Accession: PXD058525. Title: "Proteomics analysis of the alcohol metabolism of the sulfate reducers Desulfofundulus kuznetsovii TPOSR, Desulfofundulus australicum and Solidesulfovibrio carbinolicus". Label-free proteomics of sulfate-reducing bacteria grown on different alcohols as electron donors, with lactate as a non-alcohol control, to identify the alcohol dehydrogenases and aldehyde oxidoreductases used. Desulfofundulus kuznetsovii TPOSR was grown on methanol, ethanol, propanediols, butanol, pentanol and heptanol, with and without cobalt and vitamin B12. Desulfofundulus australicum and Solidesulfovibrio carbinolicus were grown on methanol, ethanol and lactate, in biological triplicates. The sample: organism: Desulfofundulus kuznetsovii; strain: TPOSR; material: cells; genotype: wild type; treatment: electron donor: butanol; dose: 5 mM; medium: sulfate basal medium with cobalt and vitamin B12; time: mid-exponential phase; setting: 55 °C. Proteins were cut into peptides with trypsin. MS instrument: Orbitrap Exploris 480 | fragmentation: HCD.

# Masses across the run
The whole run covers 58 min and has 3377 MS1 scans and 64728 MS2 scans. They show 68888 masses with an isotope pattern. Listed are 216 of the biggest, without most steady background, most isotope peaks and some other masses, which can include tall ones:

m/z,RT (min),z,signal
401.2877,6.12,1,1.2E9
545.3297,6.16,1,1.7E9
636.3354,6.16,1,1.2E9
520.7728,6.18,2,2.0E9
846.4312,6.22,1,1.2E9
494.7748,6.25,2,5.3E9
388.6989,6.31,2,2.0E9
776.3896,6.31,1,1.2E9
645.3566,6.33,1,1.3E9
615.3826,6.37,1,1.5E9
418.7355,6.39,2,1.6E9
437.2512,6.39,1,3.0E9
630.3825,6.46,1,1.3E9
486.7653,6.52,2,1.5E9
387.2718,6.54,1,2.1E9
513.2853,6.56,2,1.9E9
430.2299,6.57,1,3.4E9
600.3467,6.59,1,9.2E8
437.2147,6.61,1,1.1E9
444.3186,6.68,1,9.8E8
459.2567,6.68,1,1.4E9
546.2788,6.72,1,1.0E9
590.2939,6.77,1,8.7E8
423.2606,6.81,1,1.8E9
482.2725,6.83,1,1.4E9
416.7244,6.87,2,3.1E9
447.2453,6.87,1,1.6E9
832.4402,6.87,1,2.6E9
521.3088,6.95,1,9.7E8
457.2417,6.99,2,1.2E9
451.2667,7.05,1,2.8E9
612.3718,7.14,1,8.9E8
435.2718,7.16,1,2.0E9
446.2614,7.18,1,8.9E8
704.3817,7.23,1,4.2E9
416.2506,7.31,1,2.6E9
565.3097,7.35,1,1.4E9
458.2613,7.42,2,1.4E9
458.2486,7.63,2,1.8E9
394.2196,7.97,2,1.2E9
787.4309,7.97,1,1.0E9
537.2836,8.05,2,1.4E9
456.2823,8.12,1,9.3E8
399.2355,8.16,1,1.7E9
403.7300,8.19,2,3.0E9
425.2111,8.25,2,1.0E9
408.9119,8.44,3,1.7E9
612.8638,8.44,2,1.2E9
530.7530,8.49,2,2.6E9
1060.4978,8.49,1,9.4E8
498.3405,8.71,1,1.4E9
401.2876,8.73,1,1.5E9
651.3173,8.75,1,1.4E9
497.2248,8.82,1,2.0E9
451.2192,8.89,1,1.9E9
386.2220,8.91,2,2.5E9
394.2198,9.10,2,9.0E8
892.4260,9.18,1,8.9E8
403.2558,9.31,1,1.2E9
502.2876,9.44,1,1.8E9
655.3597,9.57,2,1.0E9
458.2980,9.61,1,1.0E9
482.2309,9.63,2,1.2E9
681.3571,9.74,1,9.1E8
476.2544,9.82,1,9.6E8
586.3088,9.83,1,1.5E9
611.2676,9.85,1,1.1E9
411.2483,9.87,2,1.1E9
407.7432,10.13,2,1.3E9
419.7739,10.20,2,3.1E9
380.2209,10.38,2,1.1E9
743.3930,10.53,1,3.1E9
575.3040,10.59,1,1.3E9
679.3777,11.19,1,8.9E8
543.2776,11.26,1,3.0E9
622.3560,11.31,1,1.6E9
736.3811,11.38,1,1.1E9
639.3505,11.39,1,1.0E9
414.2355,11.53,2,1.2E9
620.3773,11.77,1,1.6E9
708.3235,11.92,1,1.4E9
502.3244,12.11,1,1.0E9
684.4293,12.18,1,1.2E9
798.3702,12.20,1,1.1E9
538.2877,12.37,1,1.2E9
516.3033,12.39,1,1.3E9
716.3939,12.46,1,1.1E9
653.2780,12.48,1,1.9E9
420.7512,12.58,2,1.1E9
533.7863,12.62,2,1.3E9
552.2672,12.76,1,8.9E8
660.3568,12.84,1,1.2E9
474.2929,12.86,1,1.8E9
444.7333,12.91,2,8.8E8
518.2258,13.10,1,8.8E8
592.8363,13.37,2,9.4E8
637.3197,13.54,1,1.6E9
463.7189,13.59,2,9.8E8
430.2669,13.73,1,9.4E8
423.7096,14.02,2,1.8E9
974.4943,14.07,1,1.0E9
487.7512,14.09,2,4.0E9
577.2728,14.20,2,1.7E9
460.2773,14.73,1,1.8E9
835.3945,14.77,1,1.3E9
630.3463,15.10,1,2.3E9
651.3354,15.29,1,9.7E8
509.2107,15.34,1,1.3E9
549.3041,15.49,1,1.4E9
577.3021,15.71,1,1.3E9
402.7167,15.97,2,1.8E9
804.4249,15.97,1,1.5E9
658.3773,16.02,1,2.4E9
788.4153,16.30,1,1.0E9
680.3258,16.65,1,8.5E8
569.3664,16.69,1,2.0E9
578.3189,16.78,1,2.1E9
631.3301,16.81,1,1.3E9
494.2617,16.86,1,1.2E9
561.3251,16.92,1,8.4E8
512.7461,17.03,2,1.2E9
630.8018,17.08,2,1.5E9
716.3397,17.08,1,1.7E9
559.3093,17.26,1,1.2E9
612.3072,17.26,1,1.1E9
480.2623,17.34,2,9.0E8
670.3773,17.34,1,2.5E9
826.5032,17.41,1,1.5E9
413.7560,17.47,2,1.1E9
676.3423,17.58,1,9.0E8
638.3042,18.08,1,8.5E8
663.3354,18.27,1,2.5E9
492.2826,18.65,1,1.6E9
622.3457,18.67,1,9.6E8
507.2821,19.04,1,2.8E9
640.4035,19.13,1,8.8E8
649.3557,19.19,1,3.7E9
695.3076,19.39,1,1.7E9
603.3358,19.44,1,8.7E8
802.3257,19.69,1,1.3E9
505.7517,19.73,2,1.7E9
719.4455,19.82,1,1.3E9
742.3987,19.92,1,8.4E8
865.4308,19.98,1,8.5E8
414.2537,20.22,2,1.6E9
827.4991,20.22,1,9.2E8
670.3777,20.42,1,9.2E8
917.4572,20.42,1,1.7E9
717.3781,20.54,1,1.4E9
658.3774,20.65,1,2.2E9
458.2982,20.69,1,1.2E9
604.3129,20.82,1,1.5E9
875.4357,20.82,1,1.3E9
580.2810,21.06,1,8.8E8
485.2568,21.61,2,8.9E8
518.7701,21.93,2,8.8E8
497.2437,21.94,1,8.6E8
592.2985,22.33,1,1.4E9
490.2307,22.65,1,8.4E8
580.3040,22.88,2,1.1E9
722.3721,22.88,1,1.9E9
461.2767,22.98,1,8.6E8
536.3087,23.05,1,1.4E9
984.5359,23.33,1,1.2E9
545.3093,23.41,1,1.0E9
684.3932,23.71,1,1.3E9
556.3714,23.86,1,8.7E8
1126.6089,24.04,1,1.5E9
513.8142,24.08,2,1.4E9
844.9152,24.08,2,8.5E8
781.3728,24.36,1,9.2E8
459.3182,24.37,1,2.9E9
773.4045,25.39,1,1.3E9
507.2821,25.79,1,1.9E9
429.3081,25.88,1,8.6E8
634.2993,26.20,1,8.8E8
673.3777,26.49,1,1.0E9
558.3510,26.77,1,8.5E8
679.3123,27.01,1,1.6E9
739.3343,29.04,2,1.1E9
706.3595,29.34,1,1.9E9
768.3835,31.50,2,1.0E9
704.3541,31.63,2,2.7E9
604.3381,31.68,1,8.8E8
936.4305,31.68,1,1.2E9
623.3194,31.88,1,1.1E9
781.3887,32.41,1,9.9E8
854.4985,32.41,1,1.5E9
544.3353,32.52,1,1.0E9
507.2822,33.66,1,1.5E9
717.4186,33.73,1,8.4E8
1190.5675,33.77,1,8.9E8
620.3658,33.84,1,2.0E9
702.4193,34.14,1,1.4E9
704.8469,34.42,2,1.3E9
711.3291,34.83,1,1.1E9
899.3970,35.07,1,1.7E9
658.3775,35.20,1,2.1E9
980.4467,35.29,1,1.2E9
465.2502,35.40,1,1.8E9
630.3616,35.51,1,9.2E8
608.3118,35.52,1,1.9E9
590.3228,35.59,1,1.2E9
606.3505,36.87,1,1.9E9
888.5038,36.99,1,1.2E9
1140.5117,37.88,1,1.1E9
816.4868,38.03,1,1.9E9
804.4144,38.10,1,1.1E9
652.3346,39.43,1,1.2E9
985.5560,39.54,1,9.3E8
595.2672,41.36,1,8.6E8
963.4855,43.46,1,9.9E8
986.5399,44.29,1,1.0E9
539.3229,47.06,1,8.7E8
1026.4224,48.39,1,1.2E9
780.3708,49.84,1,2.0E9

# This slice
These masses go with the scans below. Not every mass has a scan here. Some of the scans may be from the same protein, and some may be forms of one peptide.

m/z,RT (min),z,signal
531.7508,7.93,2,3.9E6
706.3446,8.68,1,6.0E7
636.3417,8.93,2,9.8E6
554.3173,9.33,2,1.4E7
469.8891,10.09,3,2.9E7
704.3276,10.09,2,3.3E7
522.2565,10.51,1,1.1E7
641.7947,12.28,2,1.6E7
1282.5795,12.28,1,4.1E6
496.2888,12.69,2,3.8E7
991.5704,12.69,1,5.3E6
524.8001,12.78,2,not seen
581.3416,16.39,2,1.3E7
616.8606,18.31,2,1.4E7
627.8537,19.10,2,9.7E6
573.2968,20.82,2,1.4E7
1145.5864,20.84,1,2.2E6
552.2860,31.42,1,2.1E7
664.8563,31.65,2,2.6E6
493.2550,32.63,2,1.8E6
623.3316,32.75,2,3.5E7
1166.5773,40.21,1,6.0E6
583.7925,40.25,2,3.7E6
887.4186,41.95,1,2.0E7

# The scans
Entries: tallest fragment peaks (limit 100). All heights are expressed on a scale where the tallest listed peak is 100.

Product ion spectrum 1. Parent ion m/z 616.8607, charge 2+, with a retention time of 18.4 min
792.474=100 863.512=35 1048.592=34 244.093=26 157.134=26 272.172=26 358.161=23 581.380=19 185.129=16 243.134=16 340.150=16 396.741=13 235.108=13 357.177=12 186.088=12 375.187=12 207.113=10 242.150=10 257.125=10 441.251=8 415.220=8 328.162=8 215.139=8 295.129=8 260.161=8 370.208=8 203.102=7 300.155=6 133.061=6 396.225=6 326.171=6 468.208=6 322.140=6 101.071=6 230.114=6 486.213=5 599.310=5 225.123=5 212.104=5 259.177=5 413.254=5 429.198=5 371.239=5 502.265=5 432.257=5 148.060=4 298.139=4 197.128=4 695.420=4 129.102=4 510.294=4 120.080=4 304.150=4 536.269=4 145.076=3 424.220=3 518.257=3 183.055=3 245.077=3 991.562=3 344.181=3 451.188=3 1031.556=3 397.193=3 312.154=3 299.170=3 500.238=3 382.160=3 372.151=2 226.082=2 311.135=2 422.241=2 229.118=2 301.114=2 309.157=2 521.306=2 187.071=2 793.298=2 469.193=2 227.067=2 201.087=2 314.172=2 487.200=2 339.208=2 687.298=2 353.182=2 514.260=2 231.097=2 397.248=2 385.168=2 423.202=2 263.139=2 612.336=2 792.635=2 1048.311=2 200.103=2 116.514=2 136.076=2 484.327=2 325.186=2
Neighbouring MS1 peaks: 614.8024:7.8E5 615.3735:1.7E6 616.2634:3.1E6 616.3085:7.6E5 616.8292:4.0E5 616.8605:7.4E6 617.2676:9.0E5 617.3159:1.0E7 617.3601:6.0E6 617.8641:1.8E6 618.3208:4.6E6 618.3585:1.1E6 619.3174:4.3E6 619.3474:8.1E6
Peaks accounted for:
- y2, 272.17
- y3, 371.24
- y4, 484.33
- y5, 581.38
- y6, 695.42
- y7, 792.47
- y7^2+, 396.74
- y8, 863.51
- y8^2+, 432.26
- y9, 991.56
- y10, 1048.59
- b2, 185.13
- b3, 242.15
- b4, 370.21
- b5, 441.25
- y10-NH3, 1031.56
- b4-NH3, 353.18
- b5-NH3, 424.22
- a2, 157.13
- a5, 413.25
- int GQ, 186.09
- int VP, 197.13
- int QA, 200.10
- int PN, 212.10
- int GQA, 257.13
- int IGQ, 299.17
- int PNP, 309.16
- int NPL, 325.19
- int PNPL, 422.24
- int PNPLV, 521.31
- imm(Q), 101.07
Candidate: AIGQAPNPLVPR
Conf.: secure, 99%

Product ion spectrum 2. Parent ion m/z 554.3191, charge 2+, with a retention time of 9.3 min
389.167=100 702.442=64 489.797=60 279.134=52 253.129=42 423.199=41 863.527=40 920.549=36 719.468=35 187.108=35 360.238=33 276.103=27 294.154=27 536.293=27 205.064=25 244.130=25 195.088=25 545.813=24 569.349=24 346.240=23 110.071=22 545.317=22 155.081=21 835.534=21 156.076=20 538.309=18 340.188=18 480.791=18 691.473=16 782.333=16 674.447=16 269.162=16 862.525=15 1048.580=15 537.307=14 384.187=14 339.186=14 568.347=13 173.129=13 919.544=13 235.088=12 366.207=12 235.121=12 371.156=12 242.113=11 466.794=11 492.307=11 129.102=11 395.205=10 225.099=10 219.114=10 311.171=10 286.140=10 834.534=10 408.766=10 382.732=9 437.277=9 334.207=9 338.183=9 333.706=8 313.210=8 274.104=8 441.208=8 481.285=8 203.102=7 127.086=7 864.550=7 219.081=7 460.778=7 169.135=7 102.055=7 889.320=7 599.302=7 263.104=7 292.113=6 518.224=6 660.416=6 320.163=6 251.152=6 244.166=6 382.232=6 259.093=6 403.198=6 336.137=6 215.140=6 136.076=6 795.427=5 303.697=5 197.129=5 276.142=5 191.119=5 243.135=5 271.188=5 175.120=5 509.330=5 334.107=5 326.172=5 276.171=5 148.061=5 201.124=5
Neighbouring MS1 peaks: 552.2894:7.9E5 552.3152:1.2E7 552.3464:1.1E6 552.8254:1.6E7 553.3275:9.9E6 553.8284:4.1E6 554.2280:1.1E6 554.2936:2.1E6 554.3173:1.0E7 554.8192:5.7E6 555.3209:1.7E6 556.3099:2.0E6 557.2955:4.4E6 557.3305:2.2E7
Peaks accounted for:
- y1, 148.06
- y2, 235.09
- y3, 292.11
- y4, 389.17
- y6, 599.30
- y8, 795.43
- b2, 313.21
- b4, 509.33
- b5^2+, 303.70
- b6, 719.47
- b6^2+, 360.24
- b7^2+, 408.77
- b8^2+, 437.28
- b9^2+, 480.79
- y3-H2O, 274.10
- y4-H2O, 371.16
- b4-NH3, 492.31
- b6-NH3, 702.44
- a6, 691.47
- precursor-H2O^2+, 545.32
- precursor-NH3^2+, 545.81
- int PGS, 242.11
- imm(E), 102.06
Candidate: RRPVPIPGSE
Conf.: secure, 99%

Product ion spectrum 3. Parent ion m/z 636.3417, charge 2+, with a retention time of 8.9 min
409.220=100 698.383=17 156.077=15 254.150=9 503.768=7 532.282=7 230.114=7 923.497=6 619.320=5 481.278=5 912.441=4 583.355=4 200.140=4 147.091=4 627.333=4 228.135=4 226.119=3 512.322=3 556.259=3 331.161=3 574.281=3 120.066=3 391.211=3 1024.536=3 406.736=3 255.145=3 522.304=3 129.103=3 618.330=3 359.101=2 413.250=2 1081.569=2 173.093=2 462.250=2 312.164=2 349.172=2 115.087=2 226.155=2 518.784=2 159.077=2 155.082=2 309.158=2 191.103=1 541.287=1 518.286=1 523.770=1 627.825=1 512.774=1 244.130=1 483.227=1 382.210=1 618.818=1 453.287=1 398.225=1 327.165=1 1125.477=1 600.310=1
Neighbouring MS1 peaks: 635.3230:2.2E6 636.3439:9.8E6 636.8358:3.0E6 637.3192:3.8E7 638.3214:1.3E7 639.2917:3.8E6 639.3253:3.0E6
Peaks accounted for:
- y1, 120.07
- y2, 191.10
- y4, 349.17
- y6, 574.28
- b4, 413.25
- b5, 512.32
- b6, 583.36
- b7, 698.38
- b8^2+, 398.23
- b9, 923.50
- b9^2+, 462.25
- b10, 1024.54
- b10^2+, 512.77
- b11, 1081.57
- b11^2+, 541.29
- y2-H2O, 173.09
- y3-H2O, 230.11
- y4-H2O, 331.16
- b10-H2O^2+, 503.77
- b11-H2O^2+, 532.28
- precursor-H2O^2+, 627.33
- precursor-NH3^2+, 627.83
- int PQT-H2O, 309.16
- int PQT, 327.17
Candidate: KGNIVADPQTGAT
Conf.: probable, 90%

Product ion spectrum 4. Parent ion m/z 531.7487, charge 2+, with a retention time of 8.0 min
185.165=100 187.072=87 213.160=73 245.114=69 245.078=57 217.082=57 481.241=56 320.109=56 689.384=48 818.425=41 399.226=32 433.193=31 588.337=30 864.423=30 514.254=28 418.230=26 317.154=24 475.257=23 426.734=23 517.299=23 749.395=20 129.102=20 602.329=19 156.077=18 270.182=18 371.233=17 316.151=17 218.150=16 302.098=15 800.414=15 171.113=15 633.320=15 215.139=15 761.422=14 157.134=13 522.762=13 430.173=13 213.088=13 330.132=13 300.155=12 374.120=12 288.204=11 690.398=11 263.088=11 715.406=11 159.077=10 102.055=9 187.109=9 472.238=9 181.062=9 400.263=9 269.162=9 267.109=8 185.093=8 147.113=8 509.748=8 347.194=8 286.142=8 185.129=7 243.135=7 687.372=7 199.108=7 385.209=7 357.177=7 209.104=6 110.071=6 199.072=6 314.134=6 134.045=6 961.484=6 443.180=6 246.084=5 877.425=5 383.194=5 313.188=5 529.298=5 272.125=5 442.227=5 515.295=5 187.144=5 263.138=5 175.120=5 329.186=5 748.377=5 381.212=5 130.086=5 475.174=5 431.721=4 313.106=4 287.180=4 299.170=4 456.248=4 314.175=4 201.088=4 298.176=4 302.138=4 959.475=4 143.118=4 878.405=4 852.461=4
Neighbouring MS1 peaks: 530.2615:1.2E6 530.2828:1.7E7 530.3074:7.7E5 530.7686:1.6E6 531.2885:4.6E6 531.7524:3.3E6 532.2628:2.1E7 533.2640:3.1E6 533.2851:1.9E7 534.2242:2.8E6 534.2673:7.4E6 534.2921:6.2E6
Peaks accounted for:
- y1, 147.11
- y2, 218.15
- y3, 347.19
- y4, 418.23
- y5, 517.30
- y6, 588.34
- y7, 689.38
- y8, 818.43
- b2, 245.08
- b3, 374.12
- b4, 475.17
- y1-H2O, 129.10
- y1-NH3, 130.09
- y3-H2O, 329.19
- y8-H2O, 800.41
- a2, 217.08
- int AEA, 272.13
- int VAE, 300.16
- int ETA, 302.14
- imm(E), 102.06
Candidate: DEETAVAEAK
Conf.: probable, 90%

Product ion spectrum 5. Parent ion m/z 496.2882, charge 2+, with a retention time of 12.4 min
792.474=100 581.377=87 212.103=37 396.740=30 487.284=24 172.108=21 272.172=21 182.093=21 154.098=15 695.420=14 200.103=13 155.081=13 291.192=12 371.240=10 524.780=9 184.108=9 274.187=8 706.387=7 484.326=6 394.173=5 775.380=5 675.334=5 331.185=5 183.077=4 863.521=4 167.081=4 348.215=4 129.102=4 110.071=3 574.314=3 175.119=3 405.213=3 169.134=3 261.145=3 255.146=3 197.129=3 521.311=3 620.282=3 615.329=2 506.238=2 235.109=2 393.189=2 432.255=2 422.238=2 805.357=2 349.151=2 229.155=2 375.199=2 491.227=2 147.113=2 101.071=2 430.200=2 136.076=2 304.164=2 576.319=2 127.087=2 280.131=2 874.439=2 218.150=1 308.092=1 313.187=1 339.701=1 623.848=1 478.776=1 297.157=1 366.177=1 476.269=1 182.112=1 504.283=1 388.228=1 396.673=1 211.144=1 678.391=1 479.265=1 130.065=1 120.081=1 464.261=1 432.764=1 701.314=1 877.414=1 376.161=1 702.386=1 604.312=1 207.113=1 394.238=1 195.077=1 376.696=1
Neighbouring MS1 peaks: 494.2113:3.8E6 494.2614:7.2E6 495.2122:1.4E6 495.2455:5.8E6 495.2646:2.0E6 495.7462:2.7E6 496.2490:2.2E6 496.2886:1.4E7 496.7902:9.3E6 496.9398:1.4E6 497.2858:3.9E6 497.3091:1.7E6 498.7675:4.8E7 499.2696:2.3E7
Relative to scan 1, this peptide measures about 241.14 Da lighter. The peaks in common include scan 1's y2, y3, y4, y5, y6, y7, y7^2+ and y8^2+. Shifted by that mass: scan 1's b5 to 200.10 (b2 here).
Peaks accounted for:
- y1, 175.12
- y2, 272.17
- y3, 371.24
- y4, 484.33
- y5, 581.38
- y5^2+, 291.19
- y6, 695.42
- y6^2+, 348.22
- y7, 792.47
- y7^2+, 396.74
- y8^2+, 432.26
- b2, 200.10
- b3, 297.16
- y2-NH3, 255.15
- y6-NH3, 678.39
- y6-NH3^2+, 339.70
- y7-NH3^2+, 388.23
- b2-H2O, 182.09
- b2-NH3, 183.08
- b3-NH3, 280.13
- b4-H2O, 393.19
- b4-NH3, 394.17
- b5-NH3, 491.23
- b6-NH3, 604.31
- a1, 101.07
- a2, 172.11
- precursor-H2O^2+, 487.28
- int VP-CO, 169.13
- int PN-CO, 184.11
- int VP, 197.13
- int PL, 211.14
- int PN, 212.10
- int PNPL, 422.24
- int PNPLV, 521.31
Candidate: QAPNPLVPR
Conf.: secure, 99%

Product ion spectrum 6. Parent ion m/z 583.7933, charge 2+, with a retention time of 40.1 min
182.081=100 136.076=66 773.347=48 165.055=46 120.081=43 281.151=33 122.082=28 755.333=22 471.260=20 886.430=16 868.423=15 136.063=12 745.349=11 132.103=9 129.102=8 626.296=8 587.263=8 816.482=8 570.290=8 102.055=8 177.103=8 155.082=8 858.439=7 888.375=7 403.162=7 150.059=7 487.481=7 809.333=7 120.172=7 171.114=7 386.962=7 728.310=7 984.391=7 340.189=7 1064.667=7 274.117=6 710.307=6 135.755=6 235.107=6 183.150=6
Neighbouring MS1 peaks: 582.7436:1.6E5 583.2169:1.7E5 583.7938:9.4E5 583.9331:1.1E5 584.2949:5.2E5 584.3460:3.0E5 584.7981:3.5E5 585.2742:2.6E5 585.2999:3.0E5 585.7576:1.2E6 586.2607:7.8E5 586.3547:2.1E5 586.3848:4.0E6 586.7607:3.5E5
Peaks accounted for:
- y1, 182.08
- y2, 281.15
- b2, 171.11
- b6, 587.26
- b7, 773.35
- b8, 886.43
- b7-H2O, 755.33
- b8-H2O, 868.42
- a7, 745.35
- a8, 858.44
- int SW, 274.12
- int ESW, 403.16
- imm(E), 102.06
- imm(Y), 136.08
Candidate: LGAEESWIVY
Conf.: secure, 99%

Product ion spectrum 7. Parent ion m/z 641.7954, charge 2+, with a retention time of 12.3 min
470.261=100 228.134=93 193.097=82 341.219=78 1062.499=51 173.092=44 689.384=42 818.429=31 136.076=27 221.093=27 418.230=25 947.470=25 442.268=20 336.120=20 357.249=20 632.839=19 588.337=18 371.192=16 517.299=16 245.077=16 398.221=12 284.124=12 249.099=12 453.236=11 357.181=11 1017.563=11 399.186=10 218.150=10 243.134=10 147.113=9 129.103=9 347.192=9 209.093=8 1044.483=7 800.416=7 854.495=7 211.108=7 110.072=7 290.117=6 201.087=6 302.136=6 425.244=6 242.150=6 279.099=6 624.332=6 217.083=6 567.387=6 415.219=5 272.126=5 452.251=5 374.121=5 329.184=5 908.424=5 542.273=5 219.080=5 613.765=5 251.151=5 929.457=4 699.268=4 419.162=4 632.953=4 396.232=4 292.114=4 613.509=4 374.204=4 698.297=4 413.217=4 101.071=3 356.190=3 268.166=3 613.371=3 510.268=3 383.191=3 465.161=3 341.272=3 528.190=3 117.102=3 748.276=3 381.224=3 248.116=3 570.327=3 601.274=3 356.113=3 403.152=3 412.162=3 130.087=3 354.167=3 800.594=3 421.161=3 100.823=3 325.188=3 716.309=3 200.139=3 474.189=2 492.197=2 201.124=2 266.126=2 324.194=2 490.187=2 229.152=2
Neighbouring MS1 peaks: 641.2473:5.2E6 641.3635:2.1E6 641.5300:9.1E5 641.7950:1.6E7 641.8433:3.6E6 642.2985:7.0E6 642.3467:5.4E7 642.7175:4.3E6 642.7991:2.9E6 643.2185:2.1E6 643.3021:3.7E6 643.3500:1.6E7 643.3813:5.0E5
Relative to scan 4, the neutral mass is about 220.09 Da heavier. Shared peaks include scan 4's y1, y2, y3, y4, y5, y6, y7 and y8. Shifted by that mass: that scan's b2 to 465.16 (b4 here).
Peaks accounted for:
- y1, 147.11
- y2, 218.15
- y3, 347.19
- y4, 418.23
- y5, 517.30
- y6, 588.34
- y7, 689.38
- y8, 818.43
- y9, 947.47
- y10, 1062.50
- b2, 221.09
- b3, 336.12
- b4, 465.16
- y1-H2O, 129.10
- y1-NH3, 130.09
- y2-H2O, 200.14
- y2-NH3, 201.12
- y3-H2O, 329.18
- y6-H2O, 570.33
- y8-H2O, 800.42
- y9-H2O, 929.46
- y10-H2O, 1044.48
- b7-H2O, 748.28
- a2, 193.10
- int AVA, 242.15
- int AEA, 272.13
- int ETA-H2O, 284.12
- int ETA, 302.14
- int AVAE, 371.19
- int DEE, 374.12
- imm(Y), 136.08
Candidate: GYDEETAVAEAK
Conf.: secure, 99%

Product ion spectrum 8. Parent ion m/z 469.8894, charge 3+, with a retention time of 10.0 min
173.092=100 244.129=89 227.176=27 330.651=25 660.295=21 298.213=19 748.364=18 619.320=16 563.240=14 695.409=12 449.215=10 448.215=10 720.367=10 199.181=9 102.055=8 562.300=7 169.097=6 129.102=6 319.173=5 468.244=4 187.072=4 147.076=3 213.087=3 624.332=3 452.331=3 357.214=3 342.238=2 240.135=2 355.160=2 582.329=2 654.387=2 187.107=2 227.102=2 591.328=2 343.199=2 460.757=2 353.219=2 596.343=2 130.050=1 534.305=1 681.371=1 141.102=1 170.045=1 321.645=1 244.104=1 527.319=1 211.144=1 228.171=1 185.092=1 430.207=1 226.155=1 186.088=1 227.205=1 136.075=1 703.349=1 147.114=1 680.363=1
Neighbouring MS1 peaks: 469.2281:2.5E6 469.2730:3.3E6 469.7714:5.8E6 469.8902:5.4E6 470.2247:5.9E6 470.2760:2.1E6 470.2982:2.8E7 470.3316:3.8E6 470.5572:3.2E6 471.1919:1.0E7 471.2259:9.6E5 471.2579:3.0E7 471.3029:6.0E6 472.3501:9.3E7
Peaks accounted for:
- y3, 319.17
- y4, 448.22
- y5, 563.24
- y6, 660.30
- y6^2+, 330.65
- b3, 449.22
- b4, 562.30
- b5, 619.32
- b6, 748.36
- y4-H2O, 430.21
- y6-H2O^2+, 321.65
- a4, 534.31
- a5, 591.33
- a6, 720.37
- imm(E), 102.06
- imm(Y), 136.08
Candidate: RYELGEPDESGR
Conf.: secure, 99%

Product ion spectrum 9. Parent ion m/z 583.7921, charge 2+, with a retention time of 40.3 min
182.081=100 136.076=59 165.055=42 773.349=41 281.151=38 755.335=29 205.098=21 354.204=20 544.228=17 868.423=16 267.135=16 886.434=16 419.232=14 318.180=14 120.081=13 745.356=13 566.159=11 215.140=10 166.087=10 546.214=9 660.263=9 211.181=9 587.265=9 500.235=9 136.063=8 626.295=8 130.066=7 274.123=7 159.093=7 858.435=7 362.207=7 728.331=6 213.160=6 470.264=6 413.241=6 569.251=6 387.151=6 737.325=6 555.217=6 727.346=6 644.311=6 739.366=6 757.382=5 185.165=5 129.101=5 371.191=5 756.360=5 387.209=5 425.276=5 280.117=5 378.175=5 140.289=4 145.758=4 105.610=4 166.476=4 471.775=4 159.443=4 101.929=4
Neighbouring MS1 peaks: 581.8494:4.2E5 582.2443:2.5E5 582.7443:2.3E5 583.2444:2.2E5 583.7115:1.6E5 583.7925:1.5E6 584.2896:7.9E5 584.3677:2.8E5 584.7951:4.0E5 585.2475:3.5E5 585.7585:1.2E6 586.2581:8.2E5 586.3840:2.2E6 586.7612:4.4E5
The same precursor as scan 6 and at about the same time. Recurring here: that scan's b6, b7, b8, y1 and y2.
Peaks accounted for:
- y1, 182.08
- y2, 281.15
- b4, 371.19
- b5, 500.24
- b6, 587.27
- b7, 773.35
- b8, 886.43
- b6-H2O, 569.25
- b7-H2O, 755.34
- b8-H2O, 868.42
- a7, 745.36
- a8, 858.44
- int IV-CO, 185.17
- int IV, 213.16
- int GAEE, 387.15
- imm(Y), 136.08
- imm(W), 159.09
Candidate: LGAEESWIVY
Conf.: secure, 99%

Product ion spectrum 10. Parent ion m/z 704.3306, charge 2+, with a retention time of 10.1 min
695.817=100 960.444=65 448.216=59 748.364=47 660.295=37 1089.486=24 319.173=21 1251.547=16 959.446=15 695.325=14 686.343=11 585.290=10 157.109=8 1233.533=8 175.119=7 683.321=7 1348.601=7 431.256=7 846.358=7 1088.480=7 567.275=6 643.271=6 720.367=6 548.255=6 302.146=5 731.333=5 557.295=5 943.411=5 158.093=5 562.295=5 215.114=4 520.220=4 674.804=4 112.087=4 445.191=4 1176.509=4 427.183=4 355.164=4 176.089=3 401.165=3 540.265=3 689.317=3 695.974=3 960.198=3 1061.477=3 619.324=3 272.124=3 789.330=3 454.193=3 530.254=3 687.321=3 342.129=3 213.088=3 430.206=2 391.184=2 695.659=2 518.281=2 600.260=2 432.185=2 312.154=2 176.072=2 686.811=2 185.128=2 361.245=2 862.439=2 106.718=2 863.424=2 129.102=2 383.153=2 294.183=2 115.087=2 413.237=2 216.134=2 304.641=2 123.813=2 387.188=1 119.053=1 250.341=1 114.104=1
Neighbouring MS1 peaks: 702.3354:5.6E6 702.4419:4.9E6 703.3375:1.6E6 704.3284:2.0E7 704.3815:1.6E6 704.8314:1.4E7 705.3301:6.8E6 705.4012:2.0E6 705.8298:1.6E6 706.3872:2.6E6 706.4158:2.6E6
The same neutral mass as scan 8, in a different charge state and at about the same time. Recurring here: that scan's b4, b5, b6, y3, y4 and y6.
Peaks accounted for:
- y1, 175.12
- y3, 319.17
- y4, 448.22
- y6, 660.30
- y7, 789.33
- y8, 846.36
- y9, 959.45
- y10, 1088.48
- y11, 1251.55
- b4, 562.30
- b5, 619.32
- b6, 748.36
- b8, 960.44
- b9, 1089.49
- b10, 1176.51
- b11, 1233.53
- y1-H2O, 157.11
- y1-NH3, 158.09
- y2-NH3, 215.11
- y3-NH3, 302.15
- y4-H2O, 430.21
- y6-NH3, 643.27
- b3-NH3, 432.19
- b6-NH3, 731.33
- b8-NH3, 943.41
- a6, 720.37
- precursor-H2O^2+, 695.33
- precursor-NH3^2+, 695.82
- int PD, 213.09
- int EPD, 342.13
- imm(R-NH3), 112.09
Candidate: RYELGEPDESGR
Conf.: secure, 99%

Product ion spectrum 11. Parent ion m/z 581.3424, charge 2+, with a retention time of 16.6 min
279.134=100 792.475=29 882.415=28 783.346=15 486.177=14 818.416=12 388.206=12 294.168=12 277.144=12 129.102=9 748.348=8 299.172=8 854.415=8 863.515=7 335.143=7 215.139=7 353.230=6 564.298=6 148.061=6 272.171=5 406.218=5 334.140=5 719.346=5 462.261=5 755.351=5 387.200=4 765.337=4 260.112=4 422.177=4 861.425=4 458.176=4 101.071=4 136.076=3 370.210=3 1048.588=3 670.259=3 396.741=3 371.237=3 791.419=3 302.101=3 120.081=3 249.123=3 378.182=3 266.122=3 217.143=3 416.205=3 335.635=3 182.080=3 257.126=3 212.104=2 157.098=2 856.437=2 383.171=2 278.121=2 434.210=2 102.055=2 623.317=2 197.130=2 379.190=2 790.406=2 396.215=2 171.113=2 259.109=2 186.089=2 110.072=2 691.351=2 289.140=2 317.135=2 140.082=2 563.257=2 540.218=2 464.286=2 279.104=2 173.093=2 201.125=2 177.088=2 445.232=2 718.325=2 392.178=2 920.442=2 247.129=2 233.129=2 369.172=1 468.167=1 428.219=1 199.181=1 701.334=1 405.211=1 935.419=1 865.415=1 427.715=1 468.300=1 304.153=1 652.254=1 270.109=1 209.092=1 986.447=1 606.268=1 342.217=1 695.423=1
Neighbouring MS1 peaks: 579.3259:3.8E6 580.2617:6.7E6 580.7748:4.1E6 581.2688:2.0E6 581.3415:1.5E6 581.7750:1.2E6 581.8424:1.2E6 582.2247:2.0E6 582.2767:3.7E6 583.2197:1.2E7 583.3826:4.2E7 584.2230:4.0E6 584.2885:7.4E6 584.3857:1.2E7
Relative to scan 1, this peptide measures about 71.04 Da lighter. The peaks in common include that scan's y2, y3, y6, y7, y7^2+, y8 and y10. Shifted by that mass: scan 1's b3 to 171.11 (b2 here), b4 to 299.17 (b3 here), b5 to 370.21 (b4 here).
Peaks accounted for:
- y2, 272.17
- y3, 371.24
- y6, 695.42
- y7, 792.48
- y7^2+, 396.74
- y8, 863.52
- y10, 1048.59
- b2, 171.11
- b3, 299.17
- b4, 370.21
- y3-H2O, 353.23
- a4, 342.22
- imm(Q), 101.07
Candidate: IGQAPNPLVPR
Conf.: favoured, 80%
Could also be: anything else - outside chance, 20%

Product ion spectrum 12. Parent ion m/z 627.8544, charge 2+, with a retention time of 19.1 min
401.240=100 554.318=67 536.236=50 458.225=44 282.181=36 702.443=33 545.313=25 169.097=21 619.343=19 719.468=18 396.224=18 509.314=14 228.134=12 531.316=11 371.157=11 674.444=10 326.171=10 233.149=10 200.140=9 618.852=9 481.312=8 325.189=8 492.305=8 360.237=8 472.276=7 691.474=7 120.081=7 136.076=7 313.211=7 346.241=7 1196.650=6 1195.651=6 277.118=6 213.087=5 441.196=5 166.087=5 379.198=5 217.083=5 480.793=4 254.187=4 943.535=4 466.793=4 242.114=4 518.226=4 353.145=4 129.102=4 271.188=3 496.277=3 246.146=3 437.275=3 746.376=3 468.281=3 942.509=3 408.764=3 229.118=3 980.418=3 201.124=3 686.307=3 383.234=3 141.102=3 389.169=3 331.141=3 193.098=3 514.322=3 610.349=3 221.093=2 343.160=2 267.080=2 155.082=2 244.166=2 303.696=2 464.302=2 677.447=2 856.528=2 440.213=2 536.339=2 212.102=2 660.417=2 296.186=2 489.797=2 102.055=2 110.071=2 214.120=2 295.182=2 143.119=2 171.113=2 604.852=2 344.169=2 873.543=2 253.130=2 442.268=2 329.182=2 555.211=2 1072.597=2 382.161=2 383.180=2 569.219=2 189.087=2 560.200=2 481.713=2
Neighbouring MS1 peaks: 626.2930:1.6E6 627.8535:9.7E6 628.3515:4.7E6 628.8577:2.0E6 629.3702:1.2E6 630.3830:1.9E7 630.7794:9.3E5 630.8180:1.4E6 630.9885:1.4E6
Relative to scan 2, the neutral mass is about 147.07 Da heavier. Recurring here: that scan's b2, b5^2+, b6, b6^2+, b7^2+, b8^2+ and b9^2+. Shifted by that mass: that scan's y2 to 382.16 (y3 here), y4 to 536.24 (y5 here), y6 to 746.38 (y7 here).
Peaks accounted for:
- y1, 166.09
- y3, 382.16
- y5, 536.24
- y7, 746.38
- b2, 313.21
- b5^2+, 303.70
- b6, 719.47
- b6^2+, 360.24
- b7^2+, 408.76
- b8, 873.54
- b8^2+, 437.28
- b9^2+, 480.79
- b10^2+, 545.31
- y2-H2O, 277.12
- y5-H2O, 518.23
- b2-NH3, 296.19
- b4-NH3, 492.31
- b5-NH3^2+, 295.18
- b6-NH3, 702.44
- b9-NH3^2+, 472.28
- b10-NH3, 1072.60
- a6, 691.47
- precursor-H2O^2+, 618.85
- precursor-NH3^2+, 619.34
- int PGS, 242.11
- int PGSE, 371.16
- imm(E), 102.06
- imm(F), 120.08
Candidate: RRPVPIPGSEF
Conf.: secure, 99%

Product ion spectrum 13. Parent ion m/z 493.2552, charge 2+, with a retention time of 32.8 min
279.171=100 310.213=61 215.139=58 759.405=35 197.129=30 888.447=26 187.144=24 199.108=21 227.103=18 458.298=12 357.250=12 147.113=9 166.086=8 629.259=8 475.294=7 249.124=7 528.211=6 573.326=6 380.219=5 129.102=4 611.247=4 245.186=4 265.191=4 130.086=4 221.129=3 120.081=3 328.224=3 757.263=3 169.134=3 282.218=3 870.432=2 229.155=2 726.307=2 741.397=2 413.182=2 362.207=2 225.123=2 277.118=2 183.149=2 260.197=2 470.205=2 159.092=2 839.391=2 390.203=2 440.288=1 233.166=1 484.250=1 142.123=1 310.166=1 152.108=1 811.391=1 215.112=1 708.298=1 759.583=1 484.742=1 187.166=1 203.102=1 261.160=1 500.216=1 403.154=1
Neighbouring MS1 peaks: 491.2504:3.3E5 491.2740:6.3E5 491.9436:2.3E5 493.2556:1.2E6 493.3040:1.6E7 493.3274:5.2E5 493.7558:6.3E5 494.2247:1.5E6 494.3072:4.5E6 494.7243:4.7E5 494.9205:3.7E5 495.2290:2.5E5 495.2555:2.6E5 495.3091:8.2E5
Peaks accounted for:
- y1, 147.11
- y2, 260.20
- y3, 357.25
- y4, 458.30
- y5, 573.33
- y6, 759.41
- y7, 888.45
- b2, 227.10
- b3, 413.18
- b4, 528.21
- b5, 629.26
- b6, 726.31
- b7, 839.39
- y1-H2O, 129.10
- y1-NH3, 130.09
- y4-H2O, 440.29
- y6-H2O, 741.40
- y7-H2O, 870.43
- b5-H2O, 611.25
- b6-H2O, 708.30
- a2, 199.11
- a4, 500.22
- precursor-H2O^2+, 484.25
- precursor-NH3^2+, 484.74
- imm(W), 159.09
Candidate: PEWDTPIK
Conf.: secure, 99%

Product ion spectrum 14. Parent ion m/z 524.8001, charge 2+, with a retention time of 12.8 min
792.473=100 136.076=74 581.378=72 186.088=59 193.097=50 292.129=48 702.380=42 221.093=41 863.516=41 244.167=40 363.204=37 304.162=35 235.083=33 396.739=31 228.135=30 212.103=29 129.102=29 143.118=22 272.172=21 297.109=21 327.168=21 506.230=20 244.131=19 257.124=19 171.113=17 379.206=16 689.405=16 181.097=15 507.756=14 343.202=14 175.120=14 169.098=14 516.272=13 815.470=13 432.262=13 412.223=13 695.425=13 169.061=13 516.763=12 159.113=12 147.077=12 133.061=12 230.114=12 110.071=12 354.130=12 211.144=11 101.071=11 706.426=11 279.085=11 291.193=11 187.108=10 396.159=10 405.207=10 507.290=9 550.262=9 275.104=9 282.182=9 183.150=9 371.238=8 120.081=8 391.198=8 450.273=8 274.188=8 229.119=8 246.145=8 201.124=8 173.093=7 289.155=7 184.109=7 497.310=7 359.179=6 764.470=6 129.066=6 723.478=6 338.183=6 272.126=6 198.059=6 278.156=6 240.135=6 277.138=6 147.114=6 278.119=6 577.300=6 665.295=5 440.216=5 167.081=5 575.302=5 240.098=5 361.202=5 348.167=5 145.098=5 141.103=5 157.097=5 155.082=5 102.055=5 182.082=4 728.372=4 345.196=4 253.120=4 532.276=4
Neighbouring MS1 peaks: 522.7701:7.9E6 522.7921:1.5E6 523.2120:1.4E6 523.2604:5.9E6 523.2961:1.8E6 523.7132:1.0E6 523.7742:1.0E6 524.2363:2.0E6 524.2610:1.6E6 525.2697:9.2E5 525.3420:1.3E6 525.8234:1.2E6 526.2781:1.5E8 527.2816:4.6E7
Relative to scan 5, the neutral mass is about 57.02 Da heavier. Shared peaks include scan 5's y2, y3, y5, y5^2+, y6, y7, y7^2+ and y8^2+. Shifted by that mass: that scan's b2 to 257.12 (b3 here).
Peaks accounted for:
- y1, 175.12
- y2, 272.17
- y3, 371.24
- y5, 581.38
- y5^2+, 291.19
- y6, 695.43
- y7, 792.47
- y7^2+, 396.74
- y8, 863.52
- y8^2+, 432.26
- b2, 186.09
- b3, 257.12
- b2-NH3, 169.06
- b3-NH3, 240.10
- imm(Q), 101.07
Candidate: GQAPNPLVPR
Conf.: secure, 99%

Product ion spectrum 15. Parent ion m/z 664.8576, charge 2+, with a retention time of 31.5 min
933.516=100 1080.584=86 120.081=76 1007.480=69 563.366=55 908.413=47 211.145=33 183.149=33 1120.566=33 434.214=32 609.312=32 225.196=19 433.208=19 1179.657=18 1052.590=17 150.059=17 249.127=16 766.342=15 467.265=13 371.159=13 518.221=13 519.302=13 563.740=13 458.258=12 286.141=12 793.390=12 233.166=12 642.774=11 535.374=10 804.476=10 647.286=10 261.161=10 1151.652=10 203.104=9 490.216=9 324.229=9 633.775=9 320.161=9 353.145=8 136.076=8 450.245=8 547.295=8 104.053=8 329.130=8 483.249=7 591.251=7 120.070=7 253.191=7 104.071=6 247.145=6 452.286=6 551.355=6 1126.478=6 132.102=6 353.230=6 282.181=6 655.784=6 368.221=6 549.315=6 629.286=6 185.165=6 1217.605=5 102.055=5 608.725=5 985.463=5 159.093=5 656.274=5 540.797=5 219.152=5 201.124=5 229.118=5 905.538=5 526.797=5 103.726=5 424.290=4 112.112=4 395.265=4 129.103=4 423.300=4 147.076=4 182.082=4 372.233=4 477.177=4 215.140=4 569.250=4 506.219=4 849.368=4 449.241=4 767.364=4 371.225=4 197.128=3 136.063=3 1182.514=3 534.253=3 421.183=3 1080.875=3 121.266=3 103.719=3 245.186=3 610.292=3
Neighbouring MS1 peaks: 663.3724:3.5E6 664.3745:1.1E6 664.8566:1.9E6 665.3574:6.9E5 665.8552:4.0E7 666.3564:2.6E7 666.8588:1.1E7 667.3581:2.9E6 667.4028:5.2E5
Peaks accounted for:
- y1, 150.06
- y2, 249.13
- y7, 766.34
- b3, 353.23
- b5, 563.37
- b8, 804.48
- b9, 933.52
- b9^2+, 467.27
- b10, 1080.58
- b10^2+, 540.80
- b11, 1179.66
- b9-H2O^2+, 458.26
- a5, 535.37
- a10, 1052.59
- a11, 1151.65
- int PGSE, 371.16
- imm(E), 102.06
- imm(M), 104.05
- imm(F), 120.08
Candidate: RPVPIPGSEFVM
Conf.: secure, 99%

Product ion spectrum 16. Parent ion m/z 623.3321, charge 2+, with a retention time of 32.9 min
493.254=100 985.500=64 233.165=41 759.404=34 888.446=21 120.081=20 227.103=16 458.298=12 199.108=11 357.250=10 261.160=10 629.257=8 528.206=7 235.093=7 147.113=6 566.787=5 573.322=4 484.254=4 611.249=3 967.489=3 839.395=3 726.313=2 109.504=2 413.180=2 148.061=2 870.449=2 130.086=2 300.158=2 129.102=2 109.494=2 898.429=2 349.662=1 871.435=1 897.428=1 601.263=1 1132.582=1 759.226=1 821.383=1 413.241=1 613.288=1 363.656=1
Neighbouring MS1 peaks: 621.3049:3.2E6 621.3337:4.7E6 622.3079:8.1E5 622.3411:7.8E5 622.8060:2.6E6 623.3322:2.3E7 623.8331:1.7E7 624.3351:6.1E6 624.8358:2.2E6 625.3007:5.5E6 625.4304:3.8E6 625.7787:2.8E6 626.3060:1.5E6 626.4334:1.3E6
Against scan 13, this peptide measures about 260.15 Da heavier. Shared peaks include that scan's y1, y3, y4, y5, y6 and y7.
Peaks accounted for:
- y1, 147.11
- y3, 357.25
- y4, 458.30
- y5, 573.32
- y6, 759.40
- y7, 888.45
- y8, 985.50
- y8^2+, 493.25
- y9^2+, 566.79
- b2, 261.16
- y1-H2O, 129.10
- y1-NH3, 130.09
- y8-H2O, 967.49
- y8-H2O^2+, 484.25
- a2, 233.17
- int TP, 199.11
- int PE, 227.10
- int PEW, 413.18
- int PEWD, 528.21
- int PEWDT, 629.26
- int PEWDTP, 726.31
- imm(F), 120.08
Candidate: LFPEWDTPIK
Conf.: secure, 99%

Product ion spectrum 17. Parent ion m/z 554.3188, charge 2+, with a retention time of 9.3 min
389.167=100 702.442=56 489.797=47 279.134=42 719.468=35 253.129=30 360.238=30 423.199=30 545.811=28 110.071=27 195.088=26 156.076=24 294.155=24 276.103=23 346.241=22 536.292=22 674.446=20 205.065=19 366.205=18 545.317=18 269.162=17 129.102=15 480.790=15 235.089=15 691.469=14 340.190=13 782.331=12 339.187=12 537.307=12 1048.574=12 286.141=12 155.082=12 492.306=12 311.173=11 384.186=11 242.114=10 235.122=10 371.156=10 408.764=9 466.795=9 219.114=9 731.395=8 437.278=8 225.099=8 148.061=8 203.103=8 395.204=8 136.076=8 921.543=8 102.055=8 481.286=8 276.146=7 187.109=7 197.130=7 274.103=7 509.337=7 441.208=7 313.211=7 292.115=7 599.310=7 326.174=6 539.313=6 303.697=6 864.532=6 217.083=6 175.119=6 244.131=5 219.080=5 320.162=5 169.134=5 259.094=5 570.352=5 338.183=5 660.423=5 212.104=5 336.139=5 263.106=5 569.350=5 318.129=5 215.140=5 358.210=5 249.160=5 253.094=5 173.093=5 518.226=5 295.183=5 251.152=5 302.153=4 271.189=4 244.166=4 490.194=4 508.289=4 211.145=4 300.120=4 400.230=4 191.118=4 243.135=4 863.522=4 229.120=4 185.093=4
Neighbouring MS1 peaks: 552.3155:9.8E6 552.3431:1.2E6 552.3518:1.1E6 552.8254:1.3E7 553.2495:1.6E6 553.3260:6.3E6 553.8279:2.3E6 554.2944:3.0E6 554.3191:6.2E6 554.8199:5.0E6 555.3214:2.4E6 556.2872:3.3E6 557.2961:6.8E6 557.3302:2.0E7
Same precursor as scan 2 and at about the same time. Shared peaks include that scan's b7^2+, b8^2+, b9^2+, y1, y2, y3, y4 and y6.
Peaks accounted for:
- y1, 148.06
- y2, 235.09
- y3, 292.12
- y4, 389.17
- y6, 599.31
- b2, 313.21
- b4, 509.34
- b5^2+, 303.70
- b6, 719.47
- b6^2+, 360.24
- b7^2+, 408.76
- b8^2+, 437.28
- b9^2+, 480.79
- y2-H2O, 217.08
- y3-H2O, 274.10
- y4-H2O, 371.16
- b4-NH3, 492.31
- b5-NH3^2+, 295.18
- b6-NH3, 702.44
- a6, 691.47
- precursor-H2O^2+, 545.32
- precursor-NH3^2+, 545.81
- int PGS, 242.11
- imm(E), 102.06
Candidate: RRPVPIPGSE
Conf.: secure, 99%

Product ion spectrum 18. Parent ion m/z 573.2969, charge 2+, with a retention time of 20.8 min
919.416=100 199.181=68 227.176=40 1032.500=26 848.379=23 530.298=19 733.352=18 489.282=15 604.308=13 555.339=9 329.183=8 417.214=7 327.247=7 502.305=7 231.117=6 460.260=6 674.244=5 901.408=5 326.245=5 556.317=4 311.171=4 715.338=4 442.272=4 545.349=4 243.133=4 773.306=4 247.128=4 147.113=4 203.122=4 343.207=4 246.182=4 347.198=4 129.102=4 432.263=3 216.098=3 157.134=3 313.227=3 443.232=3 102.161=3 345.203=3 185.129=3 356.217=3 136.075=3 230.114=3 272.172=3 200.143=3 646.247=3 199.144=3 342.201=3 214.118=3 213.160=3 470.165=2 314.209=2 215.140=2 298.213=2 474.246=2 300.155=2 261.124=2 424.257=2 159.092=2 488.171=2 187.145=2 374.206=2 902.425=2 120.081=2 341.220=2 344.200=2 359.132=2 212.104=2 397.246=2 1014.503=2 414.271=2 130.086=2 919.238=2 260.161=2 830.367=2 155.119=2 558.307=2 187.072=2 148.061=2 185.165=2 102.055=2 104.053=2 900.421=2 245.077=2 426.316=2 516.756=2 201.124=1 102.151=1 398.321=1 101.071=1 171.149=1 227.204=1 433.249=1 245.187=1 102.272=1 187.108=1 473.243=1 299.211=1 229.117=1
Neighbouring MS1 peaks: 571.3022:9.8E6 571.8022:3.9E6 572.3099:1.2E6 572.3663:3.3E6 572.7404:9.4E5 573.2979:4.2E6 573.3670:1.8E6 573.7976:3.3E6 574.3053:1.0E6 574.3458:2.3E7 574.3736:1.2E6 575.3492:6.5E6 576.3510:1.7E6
Peaks accounted for:
- y1, 147.11
- y2, 246.18
- y3, 432.26
- y4, 489.28
- y5, 604.31
- y6, 733.35
- y7, 848.38
- y8, 919.42
- y9, 1032.50
- y9^2+, 516.76
- b2, 227.18
- b3, 298.21
- y1-H2O, 129.10
- y1-NH3, 130.09
- y6-H2O, 715.34
- y7-H2O, 830.37
- y8-H2O, 901.41
- a2, 199.18
- int LA-CO, 157.13
- int LA, 185.13
- int AD, 187.07
- int DE, 245.08
- int LAD, 300.16
- int N[Deamidated]GW, 359.13
- imm(E), 102.06
- imm(W), 159.09
Candidate: ILADEN[Deamidated]GWVK
Conf.: secure, 99%

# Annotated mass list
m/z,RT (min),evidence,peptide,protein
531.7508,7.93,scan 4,DEETAVAEAK,Glutamate synthase (NADPH/NADH) small chain (A0A1M6I5E3)
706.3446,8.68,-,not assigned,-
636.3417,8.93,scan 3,KGNIVADPQTGAT,Glutamate synthase (NADPH/NADH) small chain (A0A1M6I5E3)
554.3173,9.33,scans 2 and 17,RRPVPIPGSE,Glutamate synthase (NADPH/NADH) small chain (A0A1M6I5E3)
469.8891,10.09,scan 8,RYELGEPDESGR,Glutamate synthase (NADPH/NADH) small chain (A0A1M6I5E3)
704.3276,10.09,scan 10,RYELGEPDESGR,Glutamate synthase (NADPH/NADH) small chain (A0A1M6I5E3)
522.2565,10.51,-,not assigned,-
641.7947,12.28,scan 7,GYDEETAVAEAK,Glutamate synthase (NADPH/NADH) small chain (A0A1M6I5E3)
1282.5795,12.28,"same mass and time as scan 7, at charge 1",GYDEETAVAEAK,Glutamate synthase (NADPH/NADH) small chain (A0A1M6I5E3)
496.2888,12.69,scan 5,QAPNPLVPR,Glutamate synthase (NADPH/NADH) small chain (A0A1M6I5E3)
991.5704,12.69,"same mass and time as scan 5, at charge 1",QAPNPLVPR,Glutamate synthase (NADPH/NADH) small chain (A0A1M6I5E3)
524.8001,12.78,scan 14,GQAPNPLVPR,Glutamate synthase (NADPH/NADH) small chain (A0A1M6I5E3)
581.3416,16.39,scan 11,IGQAPNPLVPR (uncertain),"Glutamate synthase (NADPH/NADH) small chain (A0A1M6I5E3), if the peptide is right"
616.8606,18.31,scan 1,AIGQAPNPLVPR,Glutamate synthase (NADPH/NADH) small chain (A0A1M6I5E3)
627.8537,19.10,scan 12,RRPVPIPGSEF,Glutamate synthase (NADPH/NADH) small chain (A0A1M6I5E3)
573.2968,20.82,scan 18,ILADEN[Deamidated]GWVK,Glutamate synthase (NADPH/NADH) small chain (A0A1M6I5E3)
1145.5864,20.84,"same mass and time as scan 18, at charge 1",ILADEN[Deamidated]GWVK,Glutamate synthase (NADPH/NADH) small chain (A0A1M6I5E3)
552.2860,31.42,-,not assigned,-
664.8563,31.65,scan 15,RPVPIPGSEFVM,Glutamate synthase (NADPH/NADH) small chain (A0A1M6I5E3)
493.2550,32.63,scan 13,PEWDTPIK,Glutamate synthase (NADPH/NADH) small chain (A0A1M6I5E3)
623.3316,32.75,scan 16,LFPEWDTPIK,Glutamate synthase (NADPH/NADH) small chain (A0A1M6I5E3)
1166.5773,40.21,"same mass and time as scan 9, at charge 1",LGAEESWIVY,Glutamate synthase (NADPH/NADH) small chain (A0A1M6I5E3)
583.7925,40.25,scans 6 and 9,LGAEESWIVY,Glutamate synthase (NADPH/NADH) small chain (A0A1M6I5E3)
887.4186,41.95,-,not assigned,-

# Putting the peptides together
- Scans 1, 2, 3, 4, 5, 6, 7, 8, 9, 10, 12, 13, 14, 15, 16, 17 and 18: 14 peptides of Glutamate synthase (NADPH/NADH) small chain (SAMN02745219_02206, A0A1M6I5E3, Desulfofundulus thermosubterraneus). These scans cover residues 32-43, 273-282, 306-315, 348-357, 363-387, 395-406 and 416-428 of its 469 residues. Scan 11 may belong here too.